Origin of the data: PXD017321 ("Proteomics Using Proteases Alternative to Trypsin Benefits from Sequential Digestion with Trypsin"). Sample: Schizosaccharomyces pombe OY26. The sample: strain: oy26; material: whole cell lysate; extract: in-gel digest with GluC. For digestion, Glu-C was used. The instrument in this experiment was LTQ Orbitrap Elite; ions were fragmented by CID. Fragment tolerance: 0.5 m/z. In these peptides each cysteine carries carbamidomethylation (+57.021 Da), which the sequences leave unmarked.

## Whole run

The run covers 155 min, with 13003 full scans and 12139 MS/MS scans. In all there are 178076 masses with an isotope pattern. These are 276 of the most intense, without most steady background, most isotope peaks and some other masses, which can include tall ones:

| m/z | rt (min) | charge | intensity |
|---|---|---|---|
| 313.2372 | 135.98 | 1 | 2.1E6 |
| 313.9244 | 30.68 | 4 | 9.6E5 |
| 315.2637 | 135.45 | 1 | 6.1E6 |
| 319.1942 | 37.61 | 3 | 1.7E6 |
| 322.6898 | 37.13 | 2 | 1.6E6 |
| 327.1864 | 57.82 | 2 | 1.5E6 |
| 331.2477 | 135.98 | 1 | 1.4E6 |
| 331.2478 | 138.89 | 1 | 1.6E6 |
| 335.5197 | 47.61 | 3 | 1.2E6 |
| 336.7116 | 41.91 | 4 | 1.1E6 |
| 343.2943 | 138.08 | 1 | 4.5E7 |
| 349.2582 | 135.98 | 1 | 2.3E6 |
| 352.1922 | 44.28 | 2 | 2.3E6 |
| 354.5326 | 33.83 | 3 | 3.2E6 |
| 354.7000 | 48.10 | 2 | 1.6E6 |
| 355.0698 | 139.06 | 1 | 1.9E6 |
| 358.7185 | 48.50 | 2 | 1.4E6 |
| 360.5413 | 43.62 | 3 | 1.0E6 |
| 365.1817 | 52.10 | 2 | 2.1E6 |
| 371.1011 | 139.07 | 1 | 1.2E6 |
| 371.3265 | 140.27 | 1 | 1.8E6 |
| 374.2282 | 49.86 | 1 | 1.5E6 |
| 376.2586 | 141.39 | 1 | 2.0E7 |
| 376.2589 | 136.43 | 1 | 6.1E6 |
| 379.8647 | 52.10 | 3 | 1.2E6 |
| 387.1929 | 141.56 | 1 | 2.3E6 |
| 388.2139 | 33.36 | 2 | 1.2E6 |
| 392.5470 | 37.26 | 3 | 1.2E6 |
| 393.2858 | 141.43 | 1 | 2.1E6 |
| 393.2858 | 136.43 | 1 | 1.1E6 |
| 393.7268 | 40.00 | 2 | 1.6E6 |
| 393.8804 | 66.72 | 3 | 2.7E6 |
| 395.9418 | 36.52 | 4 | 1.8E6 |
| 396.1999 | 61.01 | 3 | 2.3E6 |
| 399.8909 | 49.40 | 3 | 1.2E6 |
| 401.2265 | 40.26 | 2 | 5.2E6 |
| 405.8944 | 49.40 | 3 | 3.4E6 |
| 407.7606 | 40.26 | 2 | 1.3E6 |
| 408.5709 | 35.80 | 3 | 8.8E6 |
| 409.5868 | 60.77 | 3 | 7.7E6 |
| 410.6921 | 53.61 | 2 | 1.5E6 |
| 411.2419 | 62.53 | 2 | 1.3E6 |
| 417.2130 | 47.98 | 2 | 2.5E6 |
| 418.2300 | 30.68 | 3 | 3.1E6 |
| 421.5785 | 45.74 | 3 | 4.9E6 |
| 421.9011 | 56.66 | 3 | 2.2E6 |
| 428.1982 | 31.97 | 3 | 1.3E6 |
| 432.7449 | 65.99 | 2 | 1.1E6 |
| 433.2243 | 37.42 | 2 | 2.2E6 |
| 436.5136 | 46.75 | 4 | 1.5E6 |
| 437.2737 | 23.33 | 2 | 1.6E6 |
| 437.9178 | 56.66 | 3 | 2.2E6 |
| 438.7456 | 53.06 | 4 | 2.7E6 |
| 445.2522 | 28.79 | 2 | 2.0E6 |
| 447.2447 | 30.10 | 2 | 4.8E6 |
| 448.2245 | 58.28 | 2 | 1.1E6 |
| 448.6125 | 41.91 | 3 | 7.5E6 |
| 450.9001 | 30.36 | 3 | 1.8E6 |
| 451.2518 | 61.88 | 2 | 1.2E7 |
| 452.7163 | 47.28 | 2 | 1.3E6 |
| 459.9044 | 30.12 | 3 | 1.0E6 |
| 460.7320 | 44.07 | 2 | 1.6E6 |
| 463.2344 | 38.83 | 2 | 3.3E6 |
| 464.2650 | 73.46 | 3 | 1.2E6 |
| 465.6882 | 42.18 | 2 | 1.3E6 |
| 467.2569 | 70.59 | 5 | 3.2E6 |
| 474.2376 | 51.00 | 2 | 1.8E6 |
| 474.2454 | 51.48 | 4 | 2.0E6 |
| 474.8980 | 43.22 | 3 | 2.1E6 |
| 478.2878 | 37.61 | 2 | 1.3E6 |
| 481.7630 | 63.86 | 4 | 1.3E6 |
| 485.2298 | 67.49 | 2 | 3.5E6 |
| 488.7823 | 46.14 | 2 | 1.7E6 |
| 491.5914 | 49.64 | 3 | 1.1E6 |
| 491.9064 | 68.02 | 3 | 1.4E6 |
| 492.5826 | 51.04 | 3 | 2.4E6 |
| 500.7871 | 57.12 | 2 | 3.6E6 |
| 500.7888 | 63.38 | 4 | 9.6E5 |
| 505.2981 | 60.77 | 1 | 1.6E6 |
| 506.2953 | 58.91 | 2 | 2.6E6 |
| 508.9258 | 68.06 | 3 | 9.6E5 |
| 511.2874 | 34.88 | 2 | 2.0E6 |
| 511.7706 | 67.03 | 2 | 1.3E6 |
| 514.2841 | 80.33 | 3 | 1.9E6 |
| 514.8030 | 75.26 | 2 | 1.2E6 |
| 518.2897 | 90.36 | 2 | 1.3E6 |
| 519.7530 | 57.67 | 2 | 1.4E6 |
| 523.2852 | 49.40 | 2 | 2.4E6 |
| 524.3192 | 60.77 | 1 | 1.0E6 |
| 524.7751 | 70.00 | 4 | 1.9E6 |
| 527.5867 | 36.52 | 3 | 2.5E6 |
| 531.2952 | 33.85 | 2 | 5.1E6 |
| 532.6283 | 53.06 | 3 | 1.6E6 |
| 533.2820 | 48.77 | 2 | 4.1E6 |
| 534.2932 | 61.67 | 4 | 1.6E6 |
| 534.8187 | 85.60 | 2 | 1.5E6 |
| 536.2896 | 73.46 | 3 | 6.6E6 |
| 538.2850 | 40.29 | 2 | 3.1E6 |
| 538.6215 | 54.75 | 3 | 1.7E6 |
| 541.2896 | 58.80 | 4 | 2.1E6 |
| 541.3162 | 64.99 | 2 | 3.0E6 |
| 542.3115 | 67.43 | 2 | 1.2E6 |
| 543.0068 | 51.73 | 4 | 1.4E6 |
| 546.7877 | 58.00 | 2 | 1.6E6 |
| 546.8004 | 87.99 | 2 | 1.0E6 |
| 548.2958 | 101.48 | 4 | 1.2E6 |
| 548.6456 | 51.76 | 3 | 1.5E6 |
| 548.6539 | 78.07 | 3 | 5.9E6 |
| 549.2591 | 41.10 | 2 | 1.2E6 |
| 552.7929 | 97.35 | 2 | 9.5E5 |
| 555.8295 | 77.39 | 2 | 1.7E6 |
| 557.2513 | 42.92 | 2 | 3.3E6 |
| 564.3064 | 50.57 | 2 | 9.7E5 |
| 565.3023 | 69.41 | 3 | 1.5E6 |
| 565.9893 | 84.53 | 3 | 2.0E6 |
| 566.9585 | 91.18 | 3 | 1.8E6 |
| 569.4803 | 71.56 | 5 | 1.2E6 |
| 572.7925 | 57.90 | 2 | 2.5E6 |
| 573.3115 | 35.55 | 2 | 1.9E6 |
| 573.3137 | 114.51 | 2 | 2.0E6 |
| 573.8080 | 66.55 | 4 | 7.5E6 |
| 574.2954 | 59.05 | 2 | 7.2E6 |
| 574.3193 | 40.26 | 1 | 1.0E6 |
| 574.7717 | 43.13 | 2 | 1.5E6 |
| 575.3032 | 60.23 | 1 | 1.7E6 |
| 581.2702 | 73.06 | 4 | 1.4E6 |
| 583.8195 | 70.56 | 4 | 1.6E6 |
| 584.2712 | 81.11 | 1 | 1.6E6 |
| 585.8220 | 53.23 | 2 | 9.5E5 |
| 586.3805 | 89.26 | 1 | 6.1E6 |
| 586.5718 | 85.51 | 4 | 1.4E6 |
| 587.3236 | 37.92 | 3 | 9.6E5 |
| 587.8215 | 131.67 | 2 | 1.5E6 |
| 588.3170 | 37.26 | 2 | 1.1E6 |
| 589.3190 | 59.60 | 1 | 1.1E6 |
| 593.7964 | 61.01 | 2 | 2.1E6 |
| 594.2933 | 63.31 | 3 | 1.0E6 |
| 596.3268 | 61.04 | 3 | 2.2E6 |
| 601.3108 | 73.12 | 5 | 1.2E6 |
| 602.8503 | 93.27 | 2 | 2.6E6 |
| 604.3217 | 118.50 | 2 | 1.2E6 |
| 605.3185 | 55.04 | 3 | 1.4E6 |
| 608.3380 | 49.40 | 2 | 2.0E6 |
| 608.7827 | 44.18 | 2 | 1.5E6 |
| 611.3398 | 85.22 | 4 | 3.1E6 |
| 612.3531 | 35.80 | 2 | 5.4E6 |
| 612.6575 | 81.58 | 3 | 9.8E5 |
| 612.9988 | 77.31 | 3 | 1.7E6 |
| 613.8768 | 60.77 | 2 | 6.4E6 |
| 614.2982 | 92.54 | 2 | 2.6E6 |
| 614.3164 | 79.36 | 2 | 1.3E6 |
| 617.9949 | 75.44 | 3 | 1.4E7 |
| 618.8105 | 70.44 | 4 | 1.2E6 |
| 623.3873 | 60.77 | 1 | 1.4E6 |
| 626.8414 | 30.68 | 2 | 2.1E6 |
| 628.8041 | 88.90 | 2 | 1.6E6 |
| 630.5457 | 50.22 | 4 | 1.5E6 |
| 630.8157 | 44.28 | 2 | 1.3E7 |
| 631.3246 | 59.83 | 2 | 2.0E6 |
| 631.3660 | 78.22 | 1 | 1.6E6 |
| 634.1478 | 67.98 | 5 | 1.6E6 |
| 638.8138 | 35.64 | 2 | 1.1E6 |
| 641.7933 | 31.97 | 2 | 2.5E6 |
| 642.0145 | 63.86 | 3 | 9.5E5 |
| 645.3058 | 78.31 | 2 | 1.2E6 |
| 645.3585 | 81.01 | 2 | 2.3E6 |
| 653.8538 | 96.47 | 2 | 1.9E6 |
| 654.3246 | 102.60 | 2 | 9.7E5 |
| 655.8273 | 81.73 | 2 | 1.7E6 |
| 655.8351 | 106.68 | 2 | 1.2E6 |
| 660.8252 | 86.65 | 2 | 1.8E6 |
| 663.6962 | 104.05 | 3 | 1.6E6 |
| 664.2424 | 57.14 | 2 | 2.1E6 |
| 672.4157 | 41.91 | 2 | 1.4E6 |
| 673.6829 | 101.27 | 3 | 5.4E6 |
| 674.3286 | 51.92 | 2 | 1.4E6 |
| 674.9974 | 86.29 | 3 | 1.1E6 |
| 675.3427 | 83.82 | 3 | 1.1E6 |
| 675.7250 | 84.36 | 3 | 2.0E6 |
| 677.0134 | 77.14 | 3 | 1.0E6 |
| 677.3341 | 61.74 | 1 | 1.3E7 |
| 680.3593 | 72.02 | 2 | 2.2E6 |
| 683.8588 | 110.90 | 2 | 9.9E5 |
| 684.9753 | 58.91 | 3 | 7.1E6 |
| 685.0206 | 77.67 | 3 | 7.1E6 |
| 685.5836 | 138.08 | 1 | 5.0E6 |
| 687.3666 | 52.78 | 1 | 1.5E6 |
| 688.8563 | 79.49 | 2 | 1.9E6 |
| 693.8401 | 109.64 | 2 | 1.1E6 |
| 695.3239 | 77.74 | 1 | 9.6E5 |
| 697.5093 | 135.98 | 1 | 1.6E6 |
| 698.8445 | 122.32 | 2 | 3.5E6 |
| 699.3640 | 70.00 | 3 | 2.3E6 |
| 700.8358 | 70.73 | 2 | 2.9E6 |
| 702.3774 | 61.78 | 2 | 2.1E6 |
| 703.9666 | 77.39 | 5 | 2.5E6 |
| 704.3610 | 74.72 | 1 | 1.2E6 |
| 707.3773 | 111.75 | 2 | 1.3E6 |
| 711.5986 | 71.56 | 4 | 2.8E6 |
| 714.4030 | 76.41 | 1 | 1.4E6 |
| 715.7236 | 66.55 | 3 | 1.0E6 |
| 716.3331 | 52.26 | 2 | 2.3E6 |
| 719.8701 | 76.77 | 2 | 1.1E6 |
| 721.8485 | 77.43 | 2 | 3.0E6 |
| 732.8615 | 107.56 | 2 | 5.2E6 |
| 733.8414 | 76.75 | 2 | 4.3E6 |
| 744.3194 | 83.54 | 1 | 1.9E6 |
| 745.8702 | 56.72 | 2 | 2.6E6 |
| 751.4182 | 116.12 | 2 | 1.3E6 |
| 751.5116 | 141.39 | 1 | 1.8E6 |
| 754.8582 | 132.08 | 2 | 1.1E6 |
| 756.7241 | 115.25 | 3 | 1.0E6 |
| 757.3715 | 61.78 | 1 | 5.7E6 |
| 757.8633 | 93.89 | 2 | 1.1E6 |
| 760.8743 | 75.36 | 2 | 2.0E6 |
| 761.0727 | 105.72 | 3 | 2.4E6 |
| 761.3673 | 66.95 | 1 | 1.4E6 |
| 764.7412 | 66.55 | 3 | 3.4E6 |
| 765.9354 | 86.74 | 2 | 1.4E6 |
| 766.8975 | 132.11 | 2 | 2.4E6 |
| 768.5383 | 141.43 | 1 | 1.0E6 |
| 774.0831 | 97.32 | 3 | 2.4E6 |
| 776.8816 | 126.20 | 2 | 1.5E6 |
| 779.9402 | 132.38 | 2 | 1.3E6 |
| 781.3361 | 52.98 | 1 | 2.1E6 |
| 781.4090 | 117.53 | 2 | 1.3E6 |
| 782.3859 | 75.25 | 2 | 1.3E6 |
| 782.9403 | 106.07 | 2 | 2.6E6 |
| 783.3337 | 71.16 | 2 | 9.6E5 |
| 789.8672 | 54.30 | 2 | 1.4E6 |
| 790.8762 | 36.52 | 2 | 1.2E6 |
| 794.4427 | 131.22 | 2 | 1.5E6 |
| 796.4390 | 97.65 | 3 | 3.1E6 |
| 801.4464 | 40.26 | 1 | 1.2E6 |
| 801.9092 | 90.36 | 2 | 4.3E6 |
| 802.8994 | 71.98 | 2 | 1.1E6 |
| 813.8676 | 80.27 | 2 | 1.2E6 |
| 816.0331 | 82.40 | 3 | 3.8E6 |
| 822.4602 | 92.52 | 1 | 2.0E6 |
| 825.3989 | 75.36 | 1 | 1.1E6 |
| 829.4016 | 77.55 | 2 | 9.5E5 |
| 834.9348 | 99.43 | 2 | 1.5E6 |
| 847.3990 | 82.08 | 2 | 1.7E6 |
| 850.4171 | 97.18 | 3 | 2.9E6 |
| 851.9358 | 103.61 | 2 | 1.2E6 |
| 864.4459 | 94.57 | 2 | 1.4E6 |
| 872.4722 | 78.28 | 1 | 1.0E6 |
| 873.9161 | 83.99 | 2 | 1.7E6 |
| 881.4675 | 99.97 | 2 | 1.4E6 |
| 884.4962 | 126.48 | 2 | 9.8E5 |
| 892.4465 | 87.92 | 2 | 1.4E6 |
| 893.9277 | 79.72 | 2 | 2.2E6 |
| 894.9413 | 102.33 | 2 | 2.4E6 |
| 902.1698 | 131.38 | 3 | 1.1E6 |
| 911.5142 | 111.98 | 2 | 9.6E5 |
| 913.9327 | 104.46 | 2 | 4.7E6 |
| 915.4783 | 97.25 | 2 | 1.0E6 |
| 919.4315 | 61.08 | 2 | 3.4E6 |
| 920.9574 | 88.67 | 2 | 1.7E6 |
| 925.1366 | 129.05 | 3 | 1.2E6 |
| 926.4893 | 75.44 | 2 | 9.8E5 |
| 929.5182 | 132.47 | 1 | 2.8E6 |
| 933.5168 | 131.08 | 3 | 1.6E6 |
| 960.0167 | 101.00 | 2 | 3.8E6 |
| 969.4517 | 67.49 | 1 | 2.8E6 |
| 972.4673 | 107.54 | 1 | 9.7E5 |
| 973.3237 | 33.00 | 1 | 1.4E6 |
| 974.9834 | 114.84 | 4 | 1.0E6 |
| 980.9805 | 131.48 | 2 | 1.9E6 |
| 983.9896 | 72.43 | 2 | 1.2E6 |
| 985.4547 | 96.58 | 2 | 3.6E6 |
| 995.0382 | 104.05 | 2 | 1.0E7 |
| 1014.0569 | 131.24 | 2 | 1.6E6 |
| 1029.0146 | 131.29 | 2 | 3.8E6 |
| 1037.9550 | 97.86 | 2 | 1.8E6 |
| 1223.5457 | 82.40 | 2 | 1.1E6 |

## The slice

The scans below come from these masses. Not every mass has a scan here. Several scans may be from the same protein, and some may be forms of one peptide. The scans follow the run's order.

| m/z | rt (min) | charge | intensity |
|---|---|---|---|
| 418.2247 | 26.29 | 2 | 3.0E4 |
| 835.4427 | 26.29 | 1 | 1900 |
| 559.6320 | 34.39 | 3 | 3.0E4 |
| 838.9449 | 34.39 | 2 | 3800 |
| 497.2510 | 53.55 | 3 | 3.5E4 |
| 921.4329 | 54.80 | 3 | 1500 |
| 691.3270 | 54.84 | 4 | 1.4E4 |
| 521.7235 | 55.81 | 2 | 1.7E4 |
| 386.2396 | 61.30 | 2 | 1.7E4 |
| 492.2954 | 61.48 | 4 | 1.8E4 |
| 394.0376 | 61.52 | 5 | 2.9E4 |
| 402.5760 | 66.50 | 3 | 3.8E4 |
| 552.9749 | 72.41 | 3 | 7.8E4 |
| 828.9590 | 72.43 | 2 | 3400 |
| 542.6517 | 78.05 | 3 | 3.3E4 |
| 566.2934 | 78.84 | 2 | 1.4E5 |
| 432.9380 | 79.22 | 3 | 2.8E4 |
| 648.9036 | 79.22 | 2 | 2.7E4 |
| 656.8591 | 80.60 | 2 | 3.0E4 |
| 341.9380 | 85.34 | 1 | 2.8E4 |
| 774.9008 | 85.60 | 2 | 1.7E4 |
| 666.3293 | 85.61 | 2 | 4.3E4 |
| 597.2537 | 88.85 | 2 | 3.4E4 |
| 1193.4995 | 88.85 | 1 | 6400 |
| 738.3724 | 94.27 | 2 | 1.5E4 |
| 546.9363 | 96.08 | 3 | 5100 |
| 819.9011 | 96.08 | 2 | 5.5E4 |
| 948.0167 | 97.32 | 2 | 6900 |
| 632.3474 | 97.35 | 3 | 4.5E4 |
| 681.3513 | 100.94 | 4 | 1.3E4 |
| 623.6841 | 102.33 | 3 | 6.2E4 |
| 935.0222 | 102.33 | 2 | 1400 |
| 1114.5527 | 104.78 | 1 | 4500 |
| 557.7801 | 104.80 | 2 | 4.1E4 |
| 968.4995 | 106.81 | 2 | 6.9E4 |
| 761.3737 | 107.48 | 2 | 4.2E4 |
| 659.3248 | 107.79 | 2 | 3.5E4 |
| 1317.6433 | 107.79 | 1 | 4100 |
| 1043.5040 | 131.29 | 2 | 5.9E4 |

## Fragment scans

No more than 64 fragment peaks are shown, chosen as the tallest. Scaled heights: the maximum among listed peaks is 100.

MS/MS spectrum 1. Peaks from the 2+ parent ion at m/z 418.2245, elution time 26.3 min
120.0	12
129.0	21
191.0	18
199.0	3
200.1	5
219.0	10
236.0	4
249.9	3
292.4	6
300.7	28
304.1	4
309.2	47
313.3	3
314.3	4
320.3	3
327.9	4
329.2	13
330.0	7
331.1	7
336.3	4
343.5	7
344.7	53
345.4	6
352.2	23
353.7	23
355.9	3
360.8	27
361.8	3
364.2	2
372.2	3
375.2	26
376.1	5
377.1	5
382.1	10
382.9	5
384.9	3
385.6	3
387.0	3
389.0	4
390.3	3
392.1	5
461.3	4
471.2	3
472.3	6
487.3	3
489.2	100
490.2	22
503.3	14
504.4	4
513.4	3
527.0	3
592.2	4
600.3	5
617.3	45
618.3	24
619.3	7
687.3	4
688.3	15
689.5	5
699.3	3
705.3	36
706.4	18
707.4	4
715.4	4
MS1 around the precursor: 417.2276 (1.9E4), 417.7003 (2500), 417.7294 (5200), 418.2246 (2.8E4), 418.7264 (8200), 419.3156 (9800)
Peptide: FAKNARE
Conf.: 99%
Protein: Uncharacterized oxidoreductase C8E4.04 (SPBC8E4.04, O42888)
Annotated peaks: 304.1 y2, 375.2 y3, 489.2 y4, 617.3 y5, 309.2 y5^2+, 219.0 b2, 461.3 b4, 471.2 y4-H2O, 329.2 b3-H2O, 191.0 a2, 344.7 y6^2+ or b6^2+, 688.3 y6 or b6, 376.1 y3 iso1, 490.2 y4 iso1, 618.3 y5 iso1

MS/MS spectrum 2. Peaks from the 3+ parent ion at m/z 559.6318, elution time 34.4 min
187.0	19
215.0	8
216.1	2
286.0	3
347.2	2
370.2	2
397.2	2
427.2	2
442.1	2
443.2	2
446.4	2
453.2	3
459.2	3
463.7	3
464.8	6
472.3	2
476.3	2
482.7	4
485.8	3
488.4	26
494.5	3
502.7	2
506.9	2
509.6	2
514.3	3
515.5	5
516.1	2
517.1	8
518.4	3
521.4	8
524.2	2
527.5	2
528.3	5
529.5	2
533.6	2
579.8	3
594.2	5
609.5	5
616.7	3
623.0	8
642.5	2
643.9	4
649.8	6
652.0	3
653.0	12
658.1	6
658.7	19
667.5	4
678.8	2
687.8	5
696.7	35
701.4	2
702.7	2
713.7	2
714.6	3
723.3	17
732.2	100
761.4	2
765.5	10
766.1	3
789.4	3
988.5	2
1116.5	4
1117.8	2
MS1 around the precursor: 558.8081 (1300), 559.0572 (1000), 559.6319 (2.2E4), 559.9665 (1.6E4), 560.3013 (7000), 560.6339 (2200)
Peptide: DVASSKTAQSGKAVAKE
Conf.: 99%
Protein: DNA-directed RNA polymerases I, II, and III subunit RPABC2 (rpb6, P36595)
Annotated peaks: 347.2 y3, 789.4 y8, 988.5 y10, 609.5 y12^2+, 653.0 y13^2+, 696.7 y14^2+, 732.2 y15^2+, 521.4 y16^3+, 215.0 b2, 286.0 b3, 701.4 b15^2+, 765.5 b16^2+, 187.0 a2, 488.4 b10^2+ or y15^3+, 723.3 y15-H2O^2+ or y15-NH3^2+

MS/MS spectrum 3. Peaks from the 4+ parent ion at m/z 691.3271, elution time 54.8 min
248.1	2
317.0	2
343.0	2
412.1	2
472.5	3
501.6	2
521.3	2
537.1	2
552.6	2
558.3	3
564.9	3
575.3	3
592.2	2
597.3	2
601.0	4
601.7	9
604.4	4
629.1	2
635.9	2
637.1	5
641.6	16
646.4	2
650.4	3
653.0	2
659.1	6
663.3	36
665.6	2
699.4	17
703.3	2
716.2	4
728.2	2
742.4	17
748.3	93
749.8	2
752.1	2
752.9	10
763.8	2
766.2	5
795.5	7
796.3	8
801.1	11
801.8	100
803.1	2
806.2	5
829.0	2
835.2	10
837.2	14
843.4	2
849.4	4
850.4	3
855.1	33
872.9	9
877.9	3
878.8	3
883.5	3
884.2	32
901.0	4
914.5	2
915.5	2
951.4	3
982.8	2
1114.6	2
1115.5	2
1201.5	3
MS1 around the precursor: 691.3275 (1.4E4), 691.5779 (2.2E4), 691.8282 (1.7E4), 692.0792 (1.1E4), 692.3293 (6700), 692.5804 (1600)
Peptide: [Acetyl]-ASCCPTSRGAAASNKSYTFKGKEIE
Conf.: 99%
Protein: Uncharacterized AIM2 family protein C30D10.14 (SPBC30D10.14, O14359)
Annotated peaks: 575.3 y5, 703.3 y6, 951.4 y8, 766.2 y13^2+, 801.1 y14^2+, 837.2 y15^2+, 872.9 y16^2+, 901.0 y17^2+, 748.3 y21^3+, 855.1 y23^3+, 884.2 y24^3+, 521.3 b4, 806.2 b7, 835.2 b23^3+

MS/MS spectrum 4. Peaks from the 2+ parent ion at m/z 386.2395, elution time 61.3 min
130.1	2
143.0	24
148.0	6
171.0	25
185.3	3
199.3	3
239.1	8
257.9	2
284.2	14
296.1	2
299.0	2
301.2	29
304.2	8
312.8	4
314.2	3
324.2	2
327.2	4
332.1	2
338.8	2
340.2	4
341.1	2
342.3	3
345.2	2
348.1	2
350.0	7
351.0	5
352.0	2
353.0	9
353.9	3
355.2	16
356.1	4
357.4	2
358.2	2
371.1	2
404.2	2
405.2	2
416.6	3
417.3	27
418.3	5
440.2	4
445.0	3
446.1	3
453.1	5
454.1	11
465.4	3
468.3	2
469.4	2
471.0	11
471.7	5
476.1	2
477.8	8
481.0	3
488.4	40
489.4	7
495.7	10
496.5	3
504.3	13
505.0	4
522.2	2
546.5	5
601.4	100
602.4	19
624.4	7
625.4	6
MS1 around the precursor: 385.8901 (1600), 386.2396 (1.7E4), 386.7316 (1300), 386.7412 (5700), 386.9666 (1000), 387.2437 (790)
Peptide: GLLALRE
Conf.: 90%
Annotated peaks: 148.0 y1, 304.2 y2, 417.3 y3, 488.4 y4, 601.4 y5, 301.2 y5^2+, 171.0 b2, 284.2 b3, 355.2 b4, 468.3 b5, 624.4 b6, 130.1 y1-H2O, 143.0 a2, 356.1 b4 iso1, 418.3 y3 iso1, 489.4 y4 iso1, 602.4 y5 iso1

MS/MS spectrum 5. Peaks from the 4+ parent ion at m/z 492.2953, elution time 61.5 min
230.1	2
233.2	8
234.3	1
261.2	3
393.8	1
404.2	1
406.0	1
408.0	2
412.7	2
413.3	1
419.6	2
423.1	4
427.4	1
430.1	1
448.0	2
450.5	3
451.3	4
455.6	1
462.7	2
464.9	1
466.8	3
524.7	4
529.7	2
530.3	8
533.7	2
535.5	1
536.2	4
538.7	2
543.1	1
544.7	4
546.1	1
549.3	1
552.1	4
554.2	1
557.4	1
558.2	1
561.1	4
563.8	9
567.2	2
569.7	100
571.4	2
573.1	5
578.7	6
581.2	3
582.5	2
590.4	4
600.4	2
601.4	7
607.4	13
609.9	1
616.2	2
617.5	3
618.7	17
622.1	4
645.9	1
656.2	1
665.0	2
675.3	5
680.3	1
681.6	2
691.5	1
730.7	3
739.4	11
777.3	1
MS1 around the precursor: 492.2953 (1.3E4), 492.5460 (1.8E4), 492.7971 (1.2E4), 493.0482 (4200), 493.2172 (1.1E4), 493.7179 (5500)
Peptide: FLTQQLGLQKKNIKIHG
Conf.: 95%
Protein: Protein translation factor sui1 (sui1, P79060)
Annotated peaks: 618.7 y11^2+, 739.4 y13^2+, 569.7 y15^3+, 607.4 y16^3+, 261.2 b2, 451.3 b8^2+, 233.2 a2, 563.8 y15-NH3^3+ or y15-H2O^3+

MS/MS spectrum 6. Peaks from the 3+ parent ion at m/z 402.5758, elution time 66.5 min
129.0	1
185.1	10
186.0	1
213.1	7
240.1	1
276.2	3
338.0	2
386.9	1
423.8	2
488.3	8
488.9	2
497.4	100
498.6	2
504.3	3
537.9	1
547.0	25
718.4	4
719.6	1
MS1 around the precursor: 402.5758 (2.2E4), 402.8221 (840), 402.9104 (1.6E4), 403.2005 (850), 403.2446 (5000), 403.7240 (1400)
Peptide: IVFKTLVEKE
Conf.: 99%
Protein: Uncharacterized helicase C694.02 (SPAC694.02, Q9P7T8)
Annotated peaks: 276.2 y2, 504.3 y4, 718.4 y6, 497.4 y8^2+, 547.0 y9^2+, 213.1 b2, 488.3 b4, 185.1 a2, 719.6 y6 iso1

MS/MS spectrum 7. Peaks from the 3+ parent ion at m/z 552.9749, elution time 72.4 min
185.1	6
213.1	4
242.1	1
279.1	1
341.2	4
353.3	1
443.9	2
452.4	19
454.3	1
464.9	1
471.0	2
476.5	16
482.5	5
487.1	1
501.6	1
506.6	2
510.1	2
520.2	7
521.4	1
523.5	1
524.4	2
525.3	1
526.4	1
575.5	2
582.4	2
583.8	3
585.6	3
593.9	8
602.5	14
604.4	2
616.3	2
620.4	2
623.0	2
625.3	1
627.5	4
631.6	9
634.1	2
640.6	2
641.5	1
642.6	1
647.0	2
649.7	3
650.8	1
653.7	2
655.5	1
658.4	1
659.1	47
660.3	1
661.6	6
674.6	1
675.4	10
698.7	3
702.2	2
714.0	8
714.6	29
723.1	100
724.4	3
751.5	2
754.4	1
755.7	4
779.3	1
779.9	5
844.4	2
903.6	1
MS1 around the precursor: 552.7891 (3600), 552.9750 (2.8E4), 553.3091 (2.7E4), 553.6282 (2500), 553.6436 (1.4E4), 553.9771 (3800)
Peptide: VIQLQGDQRIKVME
Conf.: 99%
Protein: Protein translation factor sui1 (sui1, P79060)
Annotated peaks: 452.4 y7^2+, 602.5 y10^2+, 659.1 y11^2+, 723.1 y12^2+, 482.5 y12^3+, 213.1 b2, 341.2 b3, 582.4 b5, 640.6 b11^2+, 755.7 b13^2+, 714.0 y12-H2O^2+, 476.5 y12-H2O^3+, 631.6 b11-H2O^2+, 185.1 a2

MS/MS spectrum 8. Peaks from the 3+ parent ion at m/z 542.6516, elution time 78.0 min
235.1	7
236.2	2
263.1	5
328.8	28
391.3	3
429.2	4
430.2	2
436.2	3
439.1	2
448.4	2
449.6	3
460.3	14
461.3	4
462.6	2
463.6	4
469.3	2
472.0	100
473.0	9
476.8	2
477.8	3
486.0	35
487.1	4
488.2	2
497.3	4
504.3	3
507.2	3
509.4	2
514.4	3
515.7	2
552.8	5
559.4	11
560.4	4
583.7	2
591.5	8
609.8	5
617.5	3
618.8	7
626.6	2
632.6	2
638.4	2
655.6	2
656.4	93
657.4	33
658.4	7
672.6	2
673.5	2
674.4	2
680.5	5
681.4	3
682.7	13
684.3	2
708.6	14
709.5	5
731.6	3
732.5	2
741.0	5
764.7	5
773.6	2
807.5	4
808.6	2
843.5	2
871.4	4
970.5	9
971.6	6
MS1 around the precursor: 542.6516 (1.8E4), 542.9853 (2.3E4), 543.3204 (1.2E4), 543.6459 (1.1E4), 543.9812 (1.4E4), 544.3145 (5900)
Peptide: no peptide assigned

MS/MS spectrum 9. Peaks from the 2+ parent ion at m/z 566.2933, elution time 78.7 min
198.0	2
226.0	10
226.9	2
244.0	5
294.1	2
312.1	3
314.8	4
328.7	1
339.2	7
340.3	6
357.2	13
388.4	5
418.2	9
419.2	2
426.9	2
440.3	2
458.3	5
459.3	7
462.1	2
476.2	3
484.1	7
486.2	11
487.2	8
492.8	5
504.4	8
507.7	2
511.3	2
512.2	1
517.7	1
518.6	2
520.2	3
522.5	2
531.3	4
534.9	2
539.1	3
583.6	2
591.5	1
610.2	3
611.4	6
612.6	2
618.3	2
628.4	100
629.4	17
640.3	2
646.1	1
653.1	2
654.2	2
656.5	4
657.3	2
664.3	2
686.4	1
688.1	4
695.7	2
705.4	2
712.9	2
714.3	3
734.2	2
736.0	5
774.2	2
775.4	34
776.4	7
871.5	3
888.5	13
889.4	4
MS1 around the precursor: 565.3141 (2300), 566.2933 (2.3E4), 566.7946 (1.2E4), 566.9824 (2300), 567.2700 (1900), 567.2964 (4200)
Peptide: QDIFPIRNE
Conf.: 99%
Protein: Actin-related protein 2/3 complex subunit 5 (arc5, Q10316)
Annotated peaks: 418.2 y3, 531.3 y4, 628.4 y5, 775.4 y6, 888.5 y7, 357.2 b3, 504.4 b4, 714.3 b6, 610.2 y5-H2O, 611.4 y5-NH3, 871.5 y7-NH3, 226.0 b2-H2O, 339.2 b3-H2O, 486.2 b4-H2O, 419.2 y3 iso1, 629.4 y5 iso1, 776.4 y6 iso1, 889.4 y7 iso1

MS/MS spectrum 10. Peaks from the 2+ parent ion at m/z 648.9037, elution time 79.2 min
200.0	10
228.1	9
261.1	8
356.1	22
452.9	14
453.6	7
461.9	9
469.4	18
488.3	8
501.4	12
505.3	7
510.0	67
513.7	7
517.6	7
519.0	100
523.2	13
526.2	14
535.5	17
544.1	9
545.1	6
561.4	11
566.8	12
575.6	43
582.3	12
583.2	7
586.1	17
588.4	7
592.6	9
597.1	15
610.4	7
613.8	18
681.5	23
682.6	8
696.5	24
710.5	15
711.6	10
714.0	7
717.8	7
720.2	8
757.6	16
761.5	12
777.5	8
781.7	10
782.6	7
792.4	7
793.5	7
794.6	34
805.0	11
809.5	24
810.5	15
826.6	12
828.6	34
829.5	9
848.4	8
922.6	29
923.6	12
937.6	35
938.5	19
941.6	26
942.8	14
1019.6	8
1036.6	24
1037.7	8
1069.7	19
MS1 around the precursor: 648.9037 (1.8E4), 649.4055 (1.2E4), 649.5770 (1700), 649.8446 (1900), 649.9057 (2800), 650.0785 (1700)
Peptide: NLQLARLKVLE
Conf.: 99%
Protein: Hydrolase C26A3.11 (SPAC26A3.11, Q10166)
Annotated peaks: 261.1 y2, 488.3 y4, 757.6 y6, 828.6 y7, 941.6 y8, 1069.7 y9, 535.5 y9^2+, 228.1 b2, 356.1 b3, 696.5 b6, 809.5 b7, 937.6 b8, 1036.6 b9, 519.0 b9^2+, 575.6 b10^2+, 792.4 b7-NH3, 1019.6 b9-NH3, 510.0 b9-H2O^2+, 469.4 b4 or b8^2+, 829.5 y7 iso1, 938.5 b8 iso1, 942.8 y8 iso1, 1037.7 b9 iso1

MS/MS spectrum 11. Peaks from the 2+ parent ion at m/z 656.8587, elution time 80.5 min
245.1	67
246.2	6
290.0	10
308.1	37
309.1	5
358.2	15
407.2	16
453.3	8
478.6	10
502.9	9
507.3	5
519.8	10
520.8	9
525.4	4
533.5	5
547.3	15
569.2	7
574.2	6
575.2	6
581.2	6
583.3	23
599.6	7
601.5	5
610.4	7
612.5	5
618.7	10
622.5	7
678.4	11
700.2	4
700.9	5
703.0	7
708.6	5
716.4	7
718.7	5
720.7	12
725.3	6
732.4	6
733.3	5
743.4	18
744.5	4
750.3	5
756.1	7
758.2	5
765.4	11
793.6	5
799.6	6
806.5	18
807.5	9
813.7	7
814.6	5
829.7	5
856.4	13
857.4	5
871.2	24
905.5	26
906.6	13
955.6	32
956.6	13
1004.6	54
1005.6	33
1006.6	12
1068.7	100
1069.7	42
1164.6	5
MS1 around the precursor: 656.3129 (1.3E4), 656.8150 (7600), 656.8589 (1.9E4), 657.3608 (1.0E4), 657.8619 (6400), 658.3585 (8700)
Peptide: AAKN[Deamidated]GSNVIVLPE
Conf.: 65%
Also possible: AAKNGSN[Deamidated]VIVLPE, 20%
Protein: Hydrolase C26A3.11 (SPAC26A3.11, Q10166)
Annotated peaks (best match): 245.1 y2, 358.2 y3, 743.4 b8, 856.4 b9, 955.6 b10, 1068.7 b11, 583.3 b12^2+, 765.4 y7-H2O, 744.5 b8 iso1, 857.4 b9 iso1, 956.6 b10 iso1, 1069.7 b11 iso1

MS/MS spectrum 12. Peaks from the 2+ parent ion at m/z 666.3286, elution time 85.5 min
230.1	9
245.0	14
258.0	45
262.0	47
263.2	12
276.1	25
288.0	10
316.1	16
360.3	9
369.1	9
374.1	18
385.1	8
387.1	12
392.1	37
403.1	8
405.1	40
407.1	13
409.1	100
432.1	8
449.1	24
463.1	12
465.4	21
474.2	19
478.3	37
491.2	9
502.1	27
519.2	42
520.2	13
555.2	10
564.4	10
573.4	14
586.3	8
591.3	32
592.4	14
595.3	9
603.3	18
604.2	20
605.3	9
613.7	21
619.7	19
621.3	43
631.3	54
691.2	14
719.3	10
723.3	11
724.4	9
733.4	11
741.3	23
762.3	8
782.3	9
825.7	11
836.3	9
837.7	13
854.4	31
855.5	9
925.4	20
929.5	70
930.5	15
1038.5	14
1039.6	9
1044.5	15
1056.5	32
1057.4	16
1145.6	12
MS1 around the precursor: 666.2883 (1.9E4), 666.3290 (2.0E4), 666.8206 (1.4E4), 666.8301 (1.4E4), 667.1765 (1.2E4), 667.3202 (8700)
Peptide: GETDPLQIAMKE
Conf.: 99%
Protein: DNA-directed RNA polymerases I, II, and III subunit RPABC2 (rpb6, P36595)
Annotated peaks: 276.1 y2, 407.1 y3, 478.3 y4, 591.3 y5, 719.3 y6, 360.3 y6^2+, 929.5 y8, 465.4 y8^2+, 1044.5 y9, 1145.6 y10, 288.0 b3, 403.1 b4, 741.3 b7, 854.4 b8, 925.4 b9, 1056.5 b10, 385.1 b4-H2O, 595.3 b6-H2O, 723.3 b7-H2O, 1038.5 b10-H2O, 592.4 y5 iso1, 855.5 b8 iso1, 930.5 y8 iso1, 1039.6 b10-H2O iso1, 1057.4 b10 iso1

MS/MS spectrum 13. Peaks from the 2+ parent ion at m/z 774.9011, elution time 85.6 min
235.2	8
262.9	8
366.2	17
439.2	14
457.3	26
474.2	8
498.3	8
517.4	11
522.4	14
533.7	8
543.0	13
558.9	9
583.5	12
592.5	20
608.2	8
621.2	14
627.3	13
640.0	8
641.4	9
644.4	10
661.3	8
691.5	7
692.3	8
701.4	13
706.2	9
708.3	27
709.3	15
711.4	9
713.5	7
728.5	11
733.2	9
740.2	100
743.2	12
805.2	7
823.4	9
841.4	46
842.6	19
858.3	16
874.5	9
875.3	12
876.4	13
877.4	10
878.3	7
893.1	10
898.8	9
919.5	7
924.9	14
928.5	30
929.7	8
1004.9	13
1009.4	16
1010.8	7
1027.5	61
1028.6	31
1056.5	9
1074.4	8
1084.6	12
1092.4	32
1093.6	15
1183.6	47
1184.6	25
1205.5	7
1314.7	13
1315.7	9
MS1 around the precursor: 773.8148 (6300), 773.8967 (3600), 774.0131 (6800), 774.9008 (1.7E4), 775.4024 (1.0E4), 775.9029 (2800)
Peptide: GSAKLPSSLSVGVMSE
Conf.: 99%
Protein: Uncharacterized helicase C694.02 (SPAC694.02, Q9P7T8)
Annotated peaks: 235.2 y2, 366.2 y3, 621.2 y6, 708.3 y7, 1092.4 y11, 1205.5 y12, 457.3 b5, 641.4 b7, 841.4 b9, 928.5 b10, 1027.5 b11, 1084.6 b12, 1183.6 b13, 592.5 b13^2+, 1314.7 b14, 701.4 b15^2+, 1074.4 y11-H2O, 439.2 b5-H2O, 711.4 b8-NH3, 823.4 b9-H2O, 533.7 b12-H2O^2+, 1056.5 a12, 709.3 y7 iso1, 842.6 b9 iso1, 929.7 b10 iso1, 1028.6 b11 iso1, 1093.6 y11 iso1, 1184.6 b13 iso1, 1315.7 b14 iso1

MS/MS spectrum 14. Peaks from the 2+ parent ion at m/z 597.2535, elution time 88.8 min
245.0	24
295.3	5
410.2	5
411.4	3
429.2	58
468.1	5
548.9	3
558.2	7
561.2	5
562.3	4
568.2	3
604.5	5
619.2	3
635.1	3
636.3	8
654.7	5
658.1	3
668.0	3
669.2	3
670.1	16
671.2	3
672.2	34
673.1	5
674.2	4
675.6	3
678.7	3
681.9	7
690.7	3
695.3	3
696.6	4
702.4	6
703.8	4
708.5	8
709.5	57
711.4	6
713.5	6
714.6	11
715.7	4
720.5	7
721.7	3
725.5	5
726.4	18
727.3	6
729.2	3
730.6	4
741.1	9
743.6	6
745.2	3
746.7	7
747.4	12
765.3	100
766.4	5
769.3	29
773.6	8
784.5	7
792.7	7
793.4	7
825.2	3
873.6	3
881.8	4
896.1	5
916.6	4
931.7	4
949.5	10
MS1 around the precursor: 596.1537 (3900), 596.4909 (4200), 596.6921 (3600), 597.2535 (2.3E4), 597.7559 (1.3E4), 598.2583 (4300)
Peptide: FFDPEEPSPE
Conf.: 99%
Protein: Uncharacterized helicase C694.02 (SPAC694.02, Q9P7T8)
Annotated peaks: 245.0 y2, 429.2 y4, 558.2 y5, 295.3 b2, 410.2 b3, 636.3 b5, 765.3 b6, 949.5 b8, 747.4 b6-H2O

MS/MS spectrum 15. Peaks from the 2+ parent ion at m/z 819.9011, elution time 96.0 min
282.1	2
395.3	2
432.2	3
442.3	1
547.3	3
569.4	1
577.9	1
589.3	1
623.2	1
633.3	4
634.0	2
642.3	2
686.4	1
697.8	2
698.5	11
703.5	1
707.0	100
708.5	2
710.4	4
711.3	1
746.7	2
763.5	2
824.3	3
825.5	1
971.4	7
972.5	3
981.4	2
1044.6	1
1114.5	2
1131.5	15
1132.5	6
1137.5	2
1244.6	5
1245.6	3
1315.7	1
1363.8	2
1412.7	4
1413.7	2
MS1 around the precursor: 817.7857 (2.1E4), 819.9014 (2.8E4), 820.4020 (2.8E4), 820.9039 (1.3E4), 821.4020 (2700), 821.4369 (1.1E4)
Peptide: LLPAICFNYDRQE
Conf.: 99%
Protein: Uncharacterized helicase C694.02 (SPAC694.02, Q9P7T8)
Annotated peaks: 432.2 y3, 547.3 y4, 710.4 y5, 824.3 y6, 971.4 y7, 1131.5 y8, 1244.6 y9, 1412.7 y11, 707.0 y11^2+, 395.3 b4, 1363.8 b11, 697.8 y11-H2O^2+, 711.3 y5 iso1, 825.5 y6 iso1, 972.5 y7 iso1, 1132.5 y8 iso1, 1245.6 y9 iso1, 1413.7 y11 iso1

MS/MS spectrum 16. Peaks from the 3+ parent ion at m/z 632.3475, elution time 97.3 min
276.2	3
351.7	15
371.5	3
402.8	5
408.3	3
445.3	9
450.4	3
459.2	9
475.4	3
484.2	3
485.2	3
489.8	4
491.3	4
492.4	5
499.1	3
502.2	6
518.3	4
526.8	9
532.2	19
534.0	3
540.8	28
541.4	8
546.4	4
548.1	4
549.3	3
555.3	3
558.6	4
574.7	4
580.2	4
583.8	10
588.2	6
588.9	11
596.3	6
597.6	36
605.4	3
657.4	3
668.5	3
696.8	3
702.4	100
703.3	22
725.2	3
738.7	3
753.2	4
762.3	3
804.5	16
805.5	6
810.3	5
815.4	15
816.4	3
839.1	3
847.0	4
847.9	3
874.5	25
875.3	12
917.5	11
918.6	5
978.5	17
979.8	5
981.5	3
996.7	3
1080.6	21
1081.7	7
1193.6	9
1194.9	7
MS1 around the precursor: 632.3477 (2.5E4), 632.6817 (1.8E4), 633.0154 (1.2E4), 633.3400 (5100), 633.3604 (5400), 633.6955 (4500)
Peptide: SRIVSNFLYIPLTDKE
Conf.: 99%
Protein: Uncharacterized oxidoreductase C8E4.04 (SPBC8E4.04, O42888)
Annotated peaks: 276.2 y2, 605.4 y5, 702.4 y6, 351.7 y6^2+, 815.4 y7, 408.3 y7^2+, 978.5 y8, 489.8 y8^2+, 546.4 y9^2+, 657.4 b6, 804.5 b7, 402.8 b7^2+, 917.5 b8, 459.2 b8^2+, 1080.6 b9, 540.8 b9^2+, 1193.6 b10, 597.6 b10^2+, 874.5 b15^2+, 703.3 y6 iso1, 805.5 b7 iso1, 816.4 y7 iso1, 918.6 b8 iso1, 1081.7 b9 iso1

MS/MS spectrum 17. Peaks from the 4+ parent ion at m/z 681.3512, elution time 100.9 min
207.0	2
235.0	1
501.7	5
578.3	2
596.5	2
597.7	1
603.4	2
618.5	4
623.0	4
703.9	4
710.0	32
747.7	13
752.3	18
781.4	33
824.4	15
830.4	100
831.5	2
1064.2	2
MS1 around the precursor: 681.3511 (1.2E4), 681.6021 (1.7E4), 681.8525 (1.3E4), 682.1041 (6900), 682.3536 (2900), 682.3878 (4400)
Peptide: AYFTLPNGDKIPSIGLGTWRSGKDE
Conf.: 90%
Protein: Uncharacterized oxidoreductase C8E4.04 (SPBC8E4.04, O42888)
Annotated peaks: 603.4 y11^2+, 752.3 y14^2+, 501.7 y14^3+, 1064.2 y20^2+, 710.0 y20^3+, 747.7 y21^3+, 781.4 y22^3+, 830.4 y23^3+, 235.0 b2, 596.5 b5, 824.4 y23-H2O^3+

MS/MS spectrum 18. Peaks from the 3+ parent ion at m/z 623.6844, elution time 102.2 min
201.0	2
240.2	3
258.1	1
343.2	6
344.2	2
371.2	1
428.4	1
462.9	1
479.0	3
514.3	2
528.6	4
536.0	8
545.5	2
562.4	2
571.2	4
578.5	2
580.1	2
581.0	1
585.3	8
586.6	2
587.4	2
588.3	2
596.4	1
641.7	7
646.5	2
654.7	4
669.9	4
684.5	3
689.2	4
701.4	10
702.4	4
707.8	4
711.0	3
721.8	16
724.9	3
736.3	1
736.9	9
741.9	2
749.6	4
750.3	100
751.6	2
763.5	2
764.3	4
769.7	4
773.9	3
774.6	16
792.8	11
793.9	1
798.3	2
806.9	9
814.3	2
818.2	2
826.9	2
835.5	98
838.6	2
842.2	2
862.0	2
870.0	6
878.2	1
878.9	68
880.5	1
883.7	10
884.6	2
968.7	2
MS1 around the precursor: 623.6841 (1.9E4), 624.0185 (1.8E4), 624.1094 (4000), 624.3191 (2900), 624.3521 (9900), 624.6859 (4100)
Peptide: ISGIGCIVRVLNSRPDL
Conf.: 99%
Protein: Actin-related protein 2/3 complex subunit 5 (arc5, Q10316)
Annotated peaks: 587.4 y5, 814.3 y7, 721.8 y12^2+, 750.3 y13^2+, 806.9 y14^2+, 835.5 y15^2+, 878.9 y16^2+, 201.0 b2, 479.0 b9^2+, 763.5 b14^2+, 240.2 b3-H2O, 701.4 y6 or b7

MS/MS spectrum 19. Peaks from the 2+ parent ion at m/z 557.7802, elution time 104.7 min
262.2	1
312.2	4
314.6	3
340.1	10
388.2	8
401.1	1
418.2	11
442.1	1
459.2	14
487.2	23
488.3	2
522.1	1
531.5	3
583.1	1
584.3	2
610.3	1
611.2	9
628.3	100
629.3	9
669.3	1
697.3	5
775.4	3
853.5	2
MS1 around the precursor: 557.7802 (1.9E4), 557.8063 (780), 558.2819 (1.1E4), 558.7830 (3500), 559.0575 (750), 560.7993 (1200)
Against scan 9, this peptide measures about 17.03 Da lighter. Recurring here: that scan's y3, y4, y5 and y6. Moved by the same mass: that scan's b3 to 340.1, b4 to 487.2, b6 to 697.3.
Peptide: [Gln->pyro-Glu]-QDIFPIRNE
Conf.: 99%
Protein: Actin-related protein 2/3 complex subunit 5 (arc5, Q10316)
Annotated peaks: 262.2 y2, 418.2 y3, 531.5 y4, 628.3 y5, 314.6 y5^2+, 775.4 y6, 388.2 y6^2+, 340.1 b3, 487.2 b4, 584.3 b5, 697.3 b6, 853.5 b7, 611.2 y5-NH3, 312.2 a3, 459.2 a4, 488.3 b4 iso1, 629.3 y5 iso1

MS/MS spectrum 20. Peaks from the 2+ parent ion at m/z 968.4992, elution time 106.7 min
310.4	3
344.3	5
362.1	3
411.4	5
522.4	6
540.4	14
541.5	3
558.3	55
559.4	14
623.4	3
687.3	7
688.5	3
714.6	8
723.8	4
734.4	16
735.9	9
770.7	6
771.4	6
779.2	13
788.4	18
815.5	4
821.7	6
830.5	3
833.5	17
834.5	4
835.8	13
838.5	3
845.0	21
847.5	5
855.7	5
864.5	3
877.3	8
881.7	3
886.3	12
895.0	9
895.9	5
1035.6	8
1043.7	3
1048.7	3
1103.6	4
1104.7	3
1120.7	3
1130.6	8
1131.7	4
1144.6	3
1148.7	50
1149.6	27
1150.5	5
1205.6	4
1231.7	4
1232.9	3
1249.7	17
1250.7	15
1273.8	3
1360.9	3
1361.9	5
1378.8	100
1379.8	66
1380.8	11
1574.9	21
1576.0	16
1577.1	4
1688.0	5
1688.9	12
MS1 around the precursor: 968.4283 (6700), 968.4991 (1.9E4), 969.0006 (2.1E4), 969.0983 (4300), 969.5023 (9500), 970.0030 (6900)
Peptide: TFRTLDVDSITEPVLTE
Conf.: 99%
Protein: Actin-related protein 2/3 complex subunit 5 (arc5, Q10316)
Annotated peaks: 558.3 y5, 687.3 y6, 788.4 y7, 1103.6 y10, 734.4 b6, 833.5 b7, 1035.6 b9, 1148.7 b10, 1249.7 b11, 1378.8 b12, 1574.9 b14, 895.0 b16^2+, 344.3 y3-H2O, 540.4 y5-H2O, 771.4 y7-NH3, 815.5 b7-H2O, 1130.6 b10-H2O, 1231.7 b11-H2O, 1120.7 a10, 541.5 y5-H2O iso1, 559.4 y5 iso1, 688.5 y6 iso1, 834.5 b7 iso1, 1104.7 y10 iso1, 1149.6 b10 iso1, 1250.7 b11 iso1, 1379.8 b12 iso1, 1576.0 b14 iso1

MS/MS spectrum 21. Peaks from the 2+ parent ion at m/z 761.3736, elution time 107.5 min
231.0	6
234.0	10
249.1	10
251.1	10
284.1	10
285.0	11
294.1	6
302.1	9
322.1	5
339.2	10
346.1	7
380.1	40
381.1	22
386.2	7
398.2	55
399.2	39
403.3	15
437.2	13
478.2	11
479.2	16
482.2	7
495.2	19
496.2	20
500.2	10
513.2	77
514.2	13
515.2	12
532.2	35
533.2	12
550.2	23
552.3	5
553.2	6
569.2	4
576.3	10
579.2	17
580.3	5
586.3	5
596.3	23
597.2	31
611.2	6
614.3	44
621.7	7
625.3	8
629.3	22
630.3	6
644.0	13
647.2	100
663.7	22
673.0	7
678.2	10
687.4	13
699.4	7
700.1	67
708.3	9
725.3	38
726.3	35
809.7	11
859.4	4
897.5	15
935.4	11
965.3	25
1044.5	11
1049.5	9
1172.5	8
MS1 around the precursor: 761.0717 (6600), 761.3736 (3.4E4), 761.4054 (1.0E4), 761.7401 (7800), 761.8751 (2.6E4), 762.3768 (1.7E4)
Peptide: GYQKVSSFFQSLM
Conf.: 90%
Protein: Uncharacterized AIM2 family protein C30D10.14 (SPBC30D10.14, O14359)
Annotated peaks: 478.2 y4, 625.3 y5, 859.4 y7, 576.3 b5, 897.5 b8, 1044.5 b9, 1172.5 b10

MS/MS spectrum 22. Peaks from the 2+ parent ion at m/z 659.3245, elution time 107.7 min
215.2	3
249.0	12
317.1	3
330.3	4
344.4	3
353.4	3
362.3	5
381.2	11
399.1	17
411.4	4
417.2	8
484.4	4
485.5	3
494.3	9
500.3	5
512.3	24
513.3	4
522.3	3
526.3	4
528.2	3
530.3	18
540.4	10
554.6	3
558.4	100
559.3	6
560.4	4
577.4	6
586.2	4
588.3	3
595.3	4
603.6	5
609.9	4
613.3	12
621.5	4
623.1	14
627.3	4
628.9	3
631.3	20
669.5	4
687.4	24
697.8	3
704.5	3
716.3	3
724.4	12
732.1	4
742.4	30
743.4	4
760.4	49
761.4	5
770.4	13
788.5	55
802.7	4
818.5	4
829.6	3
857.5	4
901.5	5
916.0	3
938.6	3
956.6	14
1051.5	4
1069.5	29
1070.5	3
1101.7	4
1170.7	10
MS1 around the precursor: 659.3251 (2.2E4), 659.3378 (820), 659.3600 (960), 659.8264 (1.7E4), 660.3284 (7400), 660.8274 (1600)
Compared with scan 20, the neutral mass is about 618.35 Da lighter. Shared peaks include that scan's y5, y6 and y7. Moved by the same mass: that scan's b7 to 215.2 (b2 here), b9 to 417.2 (b4 here), b10 to 530.3 (b5 here), b11 to 631.3 (b6 here), b12 to 760.4 (b7 here).
Peptide: DVDSITEPVLTE
Conf.: 99%
Protein: Actin-related protein 2/3 complex subunit 5 (arc5, Q10316)
Annotated peaks: 249.0 y2, 362.3 y3, 558.4 y5, 687.4 y6, 788.5 y7, 901.5 y8, 215.2 b2, 330.3 b3, 417.2 b4, 530.3 b5, 631.3 b6, 760.4 b7, 857.5 b8, 956.6 b9, 1069.5 b10, 1170.7 b11, 540.4 y5-H2O, 770.4 y7-H2O, 399.1 b4-H2O, 512.3 b5-H2O, 613.3 b6-H2O, 742.4 b7-H2O, 1051.5 b10-H2O, 559.3 y5 iso1, 743.4 b7-H2O iso1, 761.4 b7 iso1, 1070.5 b10 iso1

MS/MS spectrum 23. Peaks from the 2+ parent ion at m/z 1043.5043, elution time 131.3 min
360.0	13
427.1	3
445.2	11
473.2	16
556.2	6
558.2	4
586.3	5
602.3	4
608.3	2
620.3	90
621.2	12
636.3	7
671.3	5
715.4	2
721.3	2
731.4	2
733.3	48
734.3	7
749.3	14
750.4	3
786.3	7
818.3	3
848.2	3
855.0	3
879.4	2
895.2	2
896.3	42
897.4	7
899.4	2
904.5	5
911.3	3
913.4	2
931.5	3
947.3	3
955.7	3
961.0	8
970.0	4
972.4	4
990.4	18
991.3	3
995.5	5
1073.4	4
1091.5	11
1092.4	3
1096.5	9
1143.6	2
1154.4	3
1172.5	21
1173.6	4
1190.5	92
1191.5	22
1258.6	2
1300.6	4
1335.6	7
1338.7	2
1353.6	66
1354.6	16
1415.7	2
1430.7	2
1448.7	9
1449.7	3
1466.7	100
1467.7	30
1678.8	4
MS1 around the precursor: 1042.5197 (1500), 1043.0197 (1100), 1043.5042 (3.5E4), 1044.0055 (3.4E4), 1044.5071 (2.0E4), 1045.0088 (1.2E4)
Peptide: GADKLADDGFTVYLPDFLE
Conf.: 99%
Protein: Uncharacterized AIM2 family protein C30D10.14 (SPBC30D10.14, O14359)
Annotated peaks: 620.3 y5, 733.3 y6, 896.3 y7, 995.5 y8, 1096.5 y9, 1300.6 y11, 1415.7 y12, 556.2 b6, 671.3 b7, 786.3 b8, 990.4 b10, 1091.5 b11, 1190.5 b12, 1353.6 b13, 1466.7 b14, 1678.8 b16, 602.3 y5-H2O, 715.4 y6-H2O, 879.4 y7-NH3, 972.4 b10-H2O, 1073.4 b11-H2O, 1172.5 b12-H2O, 1335.6 b13-H2O, 1448.7 b14-H2O, 961.0 b18-H2O^2+, 621.2 y5 iso1, 734.3 y6 iso1, 897.4 y7 iso1, 991.3 b10 iso1, 1092.4 b11 iso1, 1191.5 b12 iso1, 1354.6 b13 iso1, 1467.7 b14 iso1

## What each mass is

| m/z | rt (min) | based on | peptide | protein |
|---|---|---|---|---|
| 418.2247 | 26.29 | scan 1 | FAKNARE | SPBC8E4.04 |
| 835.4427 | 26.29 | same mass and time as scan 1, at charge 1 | FAKNARE | SPBC8E4.04 |
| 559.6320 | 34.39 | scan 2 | DVASSKTAQSGKAVAKE | rpb6 |
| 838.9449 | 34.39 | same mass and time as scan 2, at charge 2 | DVASSKTAQSGKAVAKE | rpb6 |
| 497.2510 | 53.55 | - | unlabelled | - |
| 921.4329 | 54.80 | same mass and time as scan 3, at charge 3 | [Acetyl]-ASCCPTSRGAAASNKSYTFKGKEIE | SPBC30D10.14 |
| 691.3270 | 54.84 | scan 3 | [Acetyl]-ASCCPTSRGAAASNKSYTFKGKEIE | SPBC30D10.14 |
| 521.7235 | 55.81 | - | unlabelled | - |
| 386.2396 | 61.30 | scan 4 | GLLALRE | - |
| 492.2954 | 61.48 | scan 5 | FLTQQLGLQKKNIKIHG | sui1 |
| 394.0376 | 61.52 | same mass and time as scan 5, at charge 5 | FLTQQLGLQKKNIKIHG | sui1 |
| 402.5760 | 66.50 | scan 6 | IVFKTLVEKE | SPAC694.02 |
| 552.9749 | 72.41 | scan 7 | VIQLQGDQRIKVME | sui1 |
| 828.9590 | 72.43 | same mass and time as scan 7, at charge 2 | VIQLQGDQRIKVME | sui1 |
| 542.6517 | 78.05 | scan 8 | unlabelled | - |
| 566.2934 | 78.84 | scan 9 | QDIFPIRNE | arc5 |
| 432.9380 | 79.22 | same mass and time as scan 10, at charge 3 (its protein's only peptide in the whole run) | NLQLARLKVLE | SPAC26A3.11 (rests on one peptide) |
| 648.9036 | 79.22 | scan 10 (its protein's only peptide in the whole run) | NLQLARLKVLE | SPAC26A3.11 (rests on one peptide) |
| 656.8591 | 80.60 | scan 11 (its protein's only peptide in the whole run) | AAKN[Deamidated]GSNVIVLPE (site uncertain) | SPAC26A3.11 (rests on one peptide) |
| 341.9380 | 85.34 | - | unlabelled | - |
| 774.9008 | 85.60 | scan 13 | GSAKLPSSLSVGVMSE | SPAC694.02 |
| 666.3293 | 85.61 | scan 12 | GETDPLQIAMKE | rpb6 |
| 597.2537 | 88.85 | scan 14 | FFDPEEPSPE | SPAC694.02 |
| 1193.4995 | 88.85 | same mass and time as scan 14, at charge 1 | FFDPEEPSPE | SPAC694.02 |
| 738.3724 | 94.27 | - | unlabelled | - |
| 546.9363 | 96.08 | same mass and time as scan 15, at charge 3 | LLPAICFNYDRQE | SPAC694.02 |
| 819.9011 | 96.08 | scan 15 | LLPAICFNYDRQE | SPAC694.02 |
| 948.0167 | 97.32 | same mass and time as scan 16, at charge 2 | SRIVSNFLYIPLTDKE | SPBC8E4.04 |
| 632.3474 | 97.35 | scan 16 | SRIVSNFLYIPLTDKE | SPBC8E4.04 |
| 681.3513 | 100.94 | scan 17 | AYFTLPNGDKIPSIGLGTWRSGKDE | SPBC8E4.04 |
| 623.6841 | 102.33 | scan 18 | ISGIGCIVRVLNSRPDL | arc5 |
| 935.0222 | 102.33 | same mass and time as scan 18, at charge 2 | ISGIGCIVRVLNSRPDL | arc5 |
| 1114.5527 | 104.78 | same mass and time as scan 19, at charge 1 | [Gln->pyro-Glu]-QDIFPIRNE | arc5 |
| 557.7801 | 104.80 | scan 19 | [Gln->pyro-Glu]-QDIFPIRNE | arc5 |
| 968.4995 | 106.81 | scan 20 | TFRTLDVDSITEPVLTE | arc5 |
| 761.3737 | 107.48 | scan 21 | GYQKVSSFFQSLM | SPBC30D10.14 |
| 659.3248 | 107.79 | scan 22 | DVDSITEPVLTE | arc5 |
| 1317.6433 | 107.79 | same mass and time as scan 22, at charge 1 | DVDSITEPVLTE | arc5 |
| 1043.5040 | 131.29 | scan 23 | GADKLADDGFTVYLPDFLE | SPBC30D10.14 |

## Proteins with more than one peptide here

- Scans 1, 16 and 17: 3 peptides of Uncharacterized oxidoreductase C8E4.04 (SPBC8E4.04, O42888). These scans cover residues 6-37 and 273-288 of its 325 residues.
- Scans 2 and 12: 2 peptides of DNA-directed RNA polymerases I, II, and III subunit RPABC2 (rpb6, P36595). These scans cover residues 51-67 and 103-114 of its 142 residues.
- Scans 3, 21 and 23: 3 peptides of Uncharacterized AIM2 family protein C30D10.14 (SPBC30D10.14, O14359). These scans cover residues 2-26, 61-79 and 237-249 of its 249 residues.
- Scans 5 and 7: 2 peptides of Protein translation factor sui1 (sui1, P79060). These scans cover residues 78-108 of its 109 residues.
- Scans 6, 13, 14 and 15: 4 peptides of Uncharacterized helicase C694.02 (SPAC694.02, Q9P7T8). These scans cover residues 1090-1102, 1109-1118, 1176-1185 and 1528-1543 of its 1717 residues.
- Scans 9, 18, 19, 20 and 22: 4 peptides of Actin-related protein 2/3 complex subunit 5 (arc5, Q10316). These scans cover residues 2-27 and 136-152 of its 152 residues.
- Scans 10 and 11: 2 peptides of Hydrolase C26A3.11 (SPAC26A3.11, Q10166). These scans cover residues 60-83 of its 322 residues.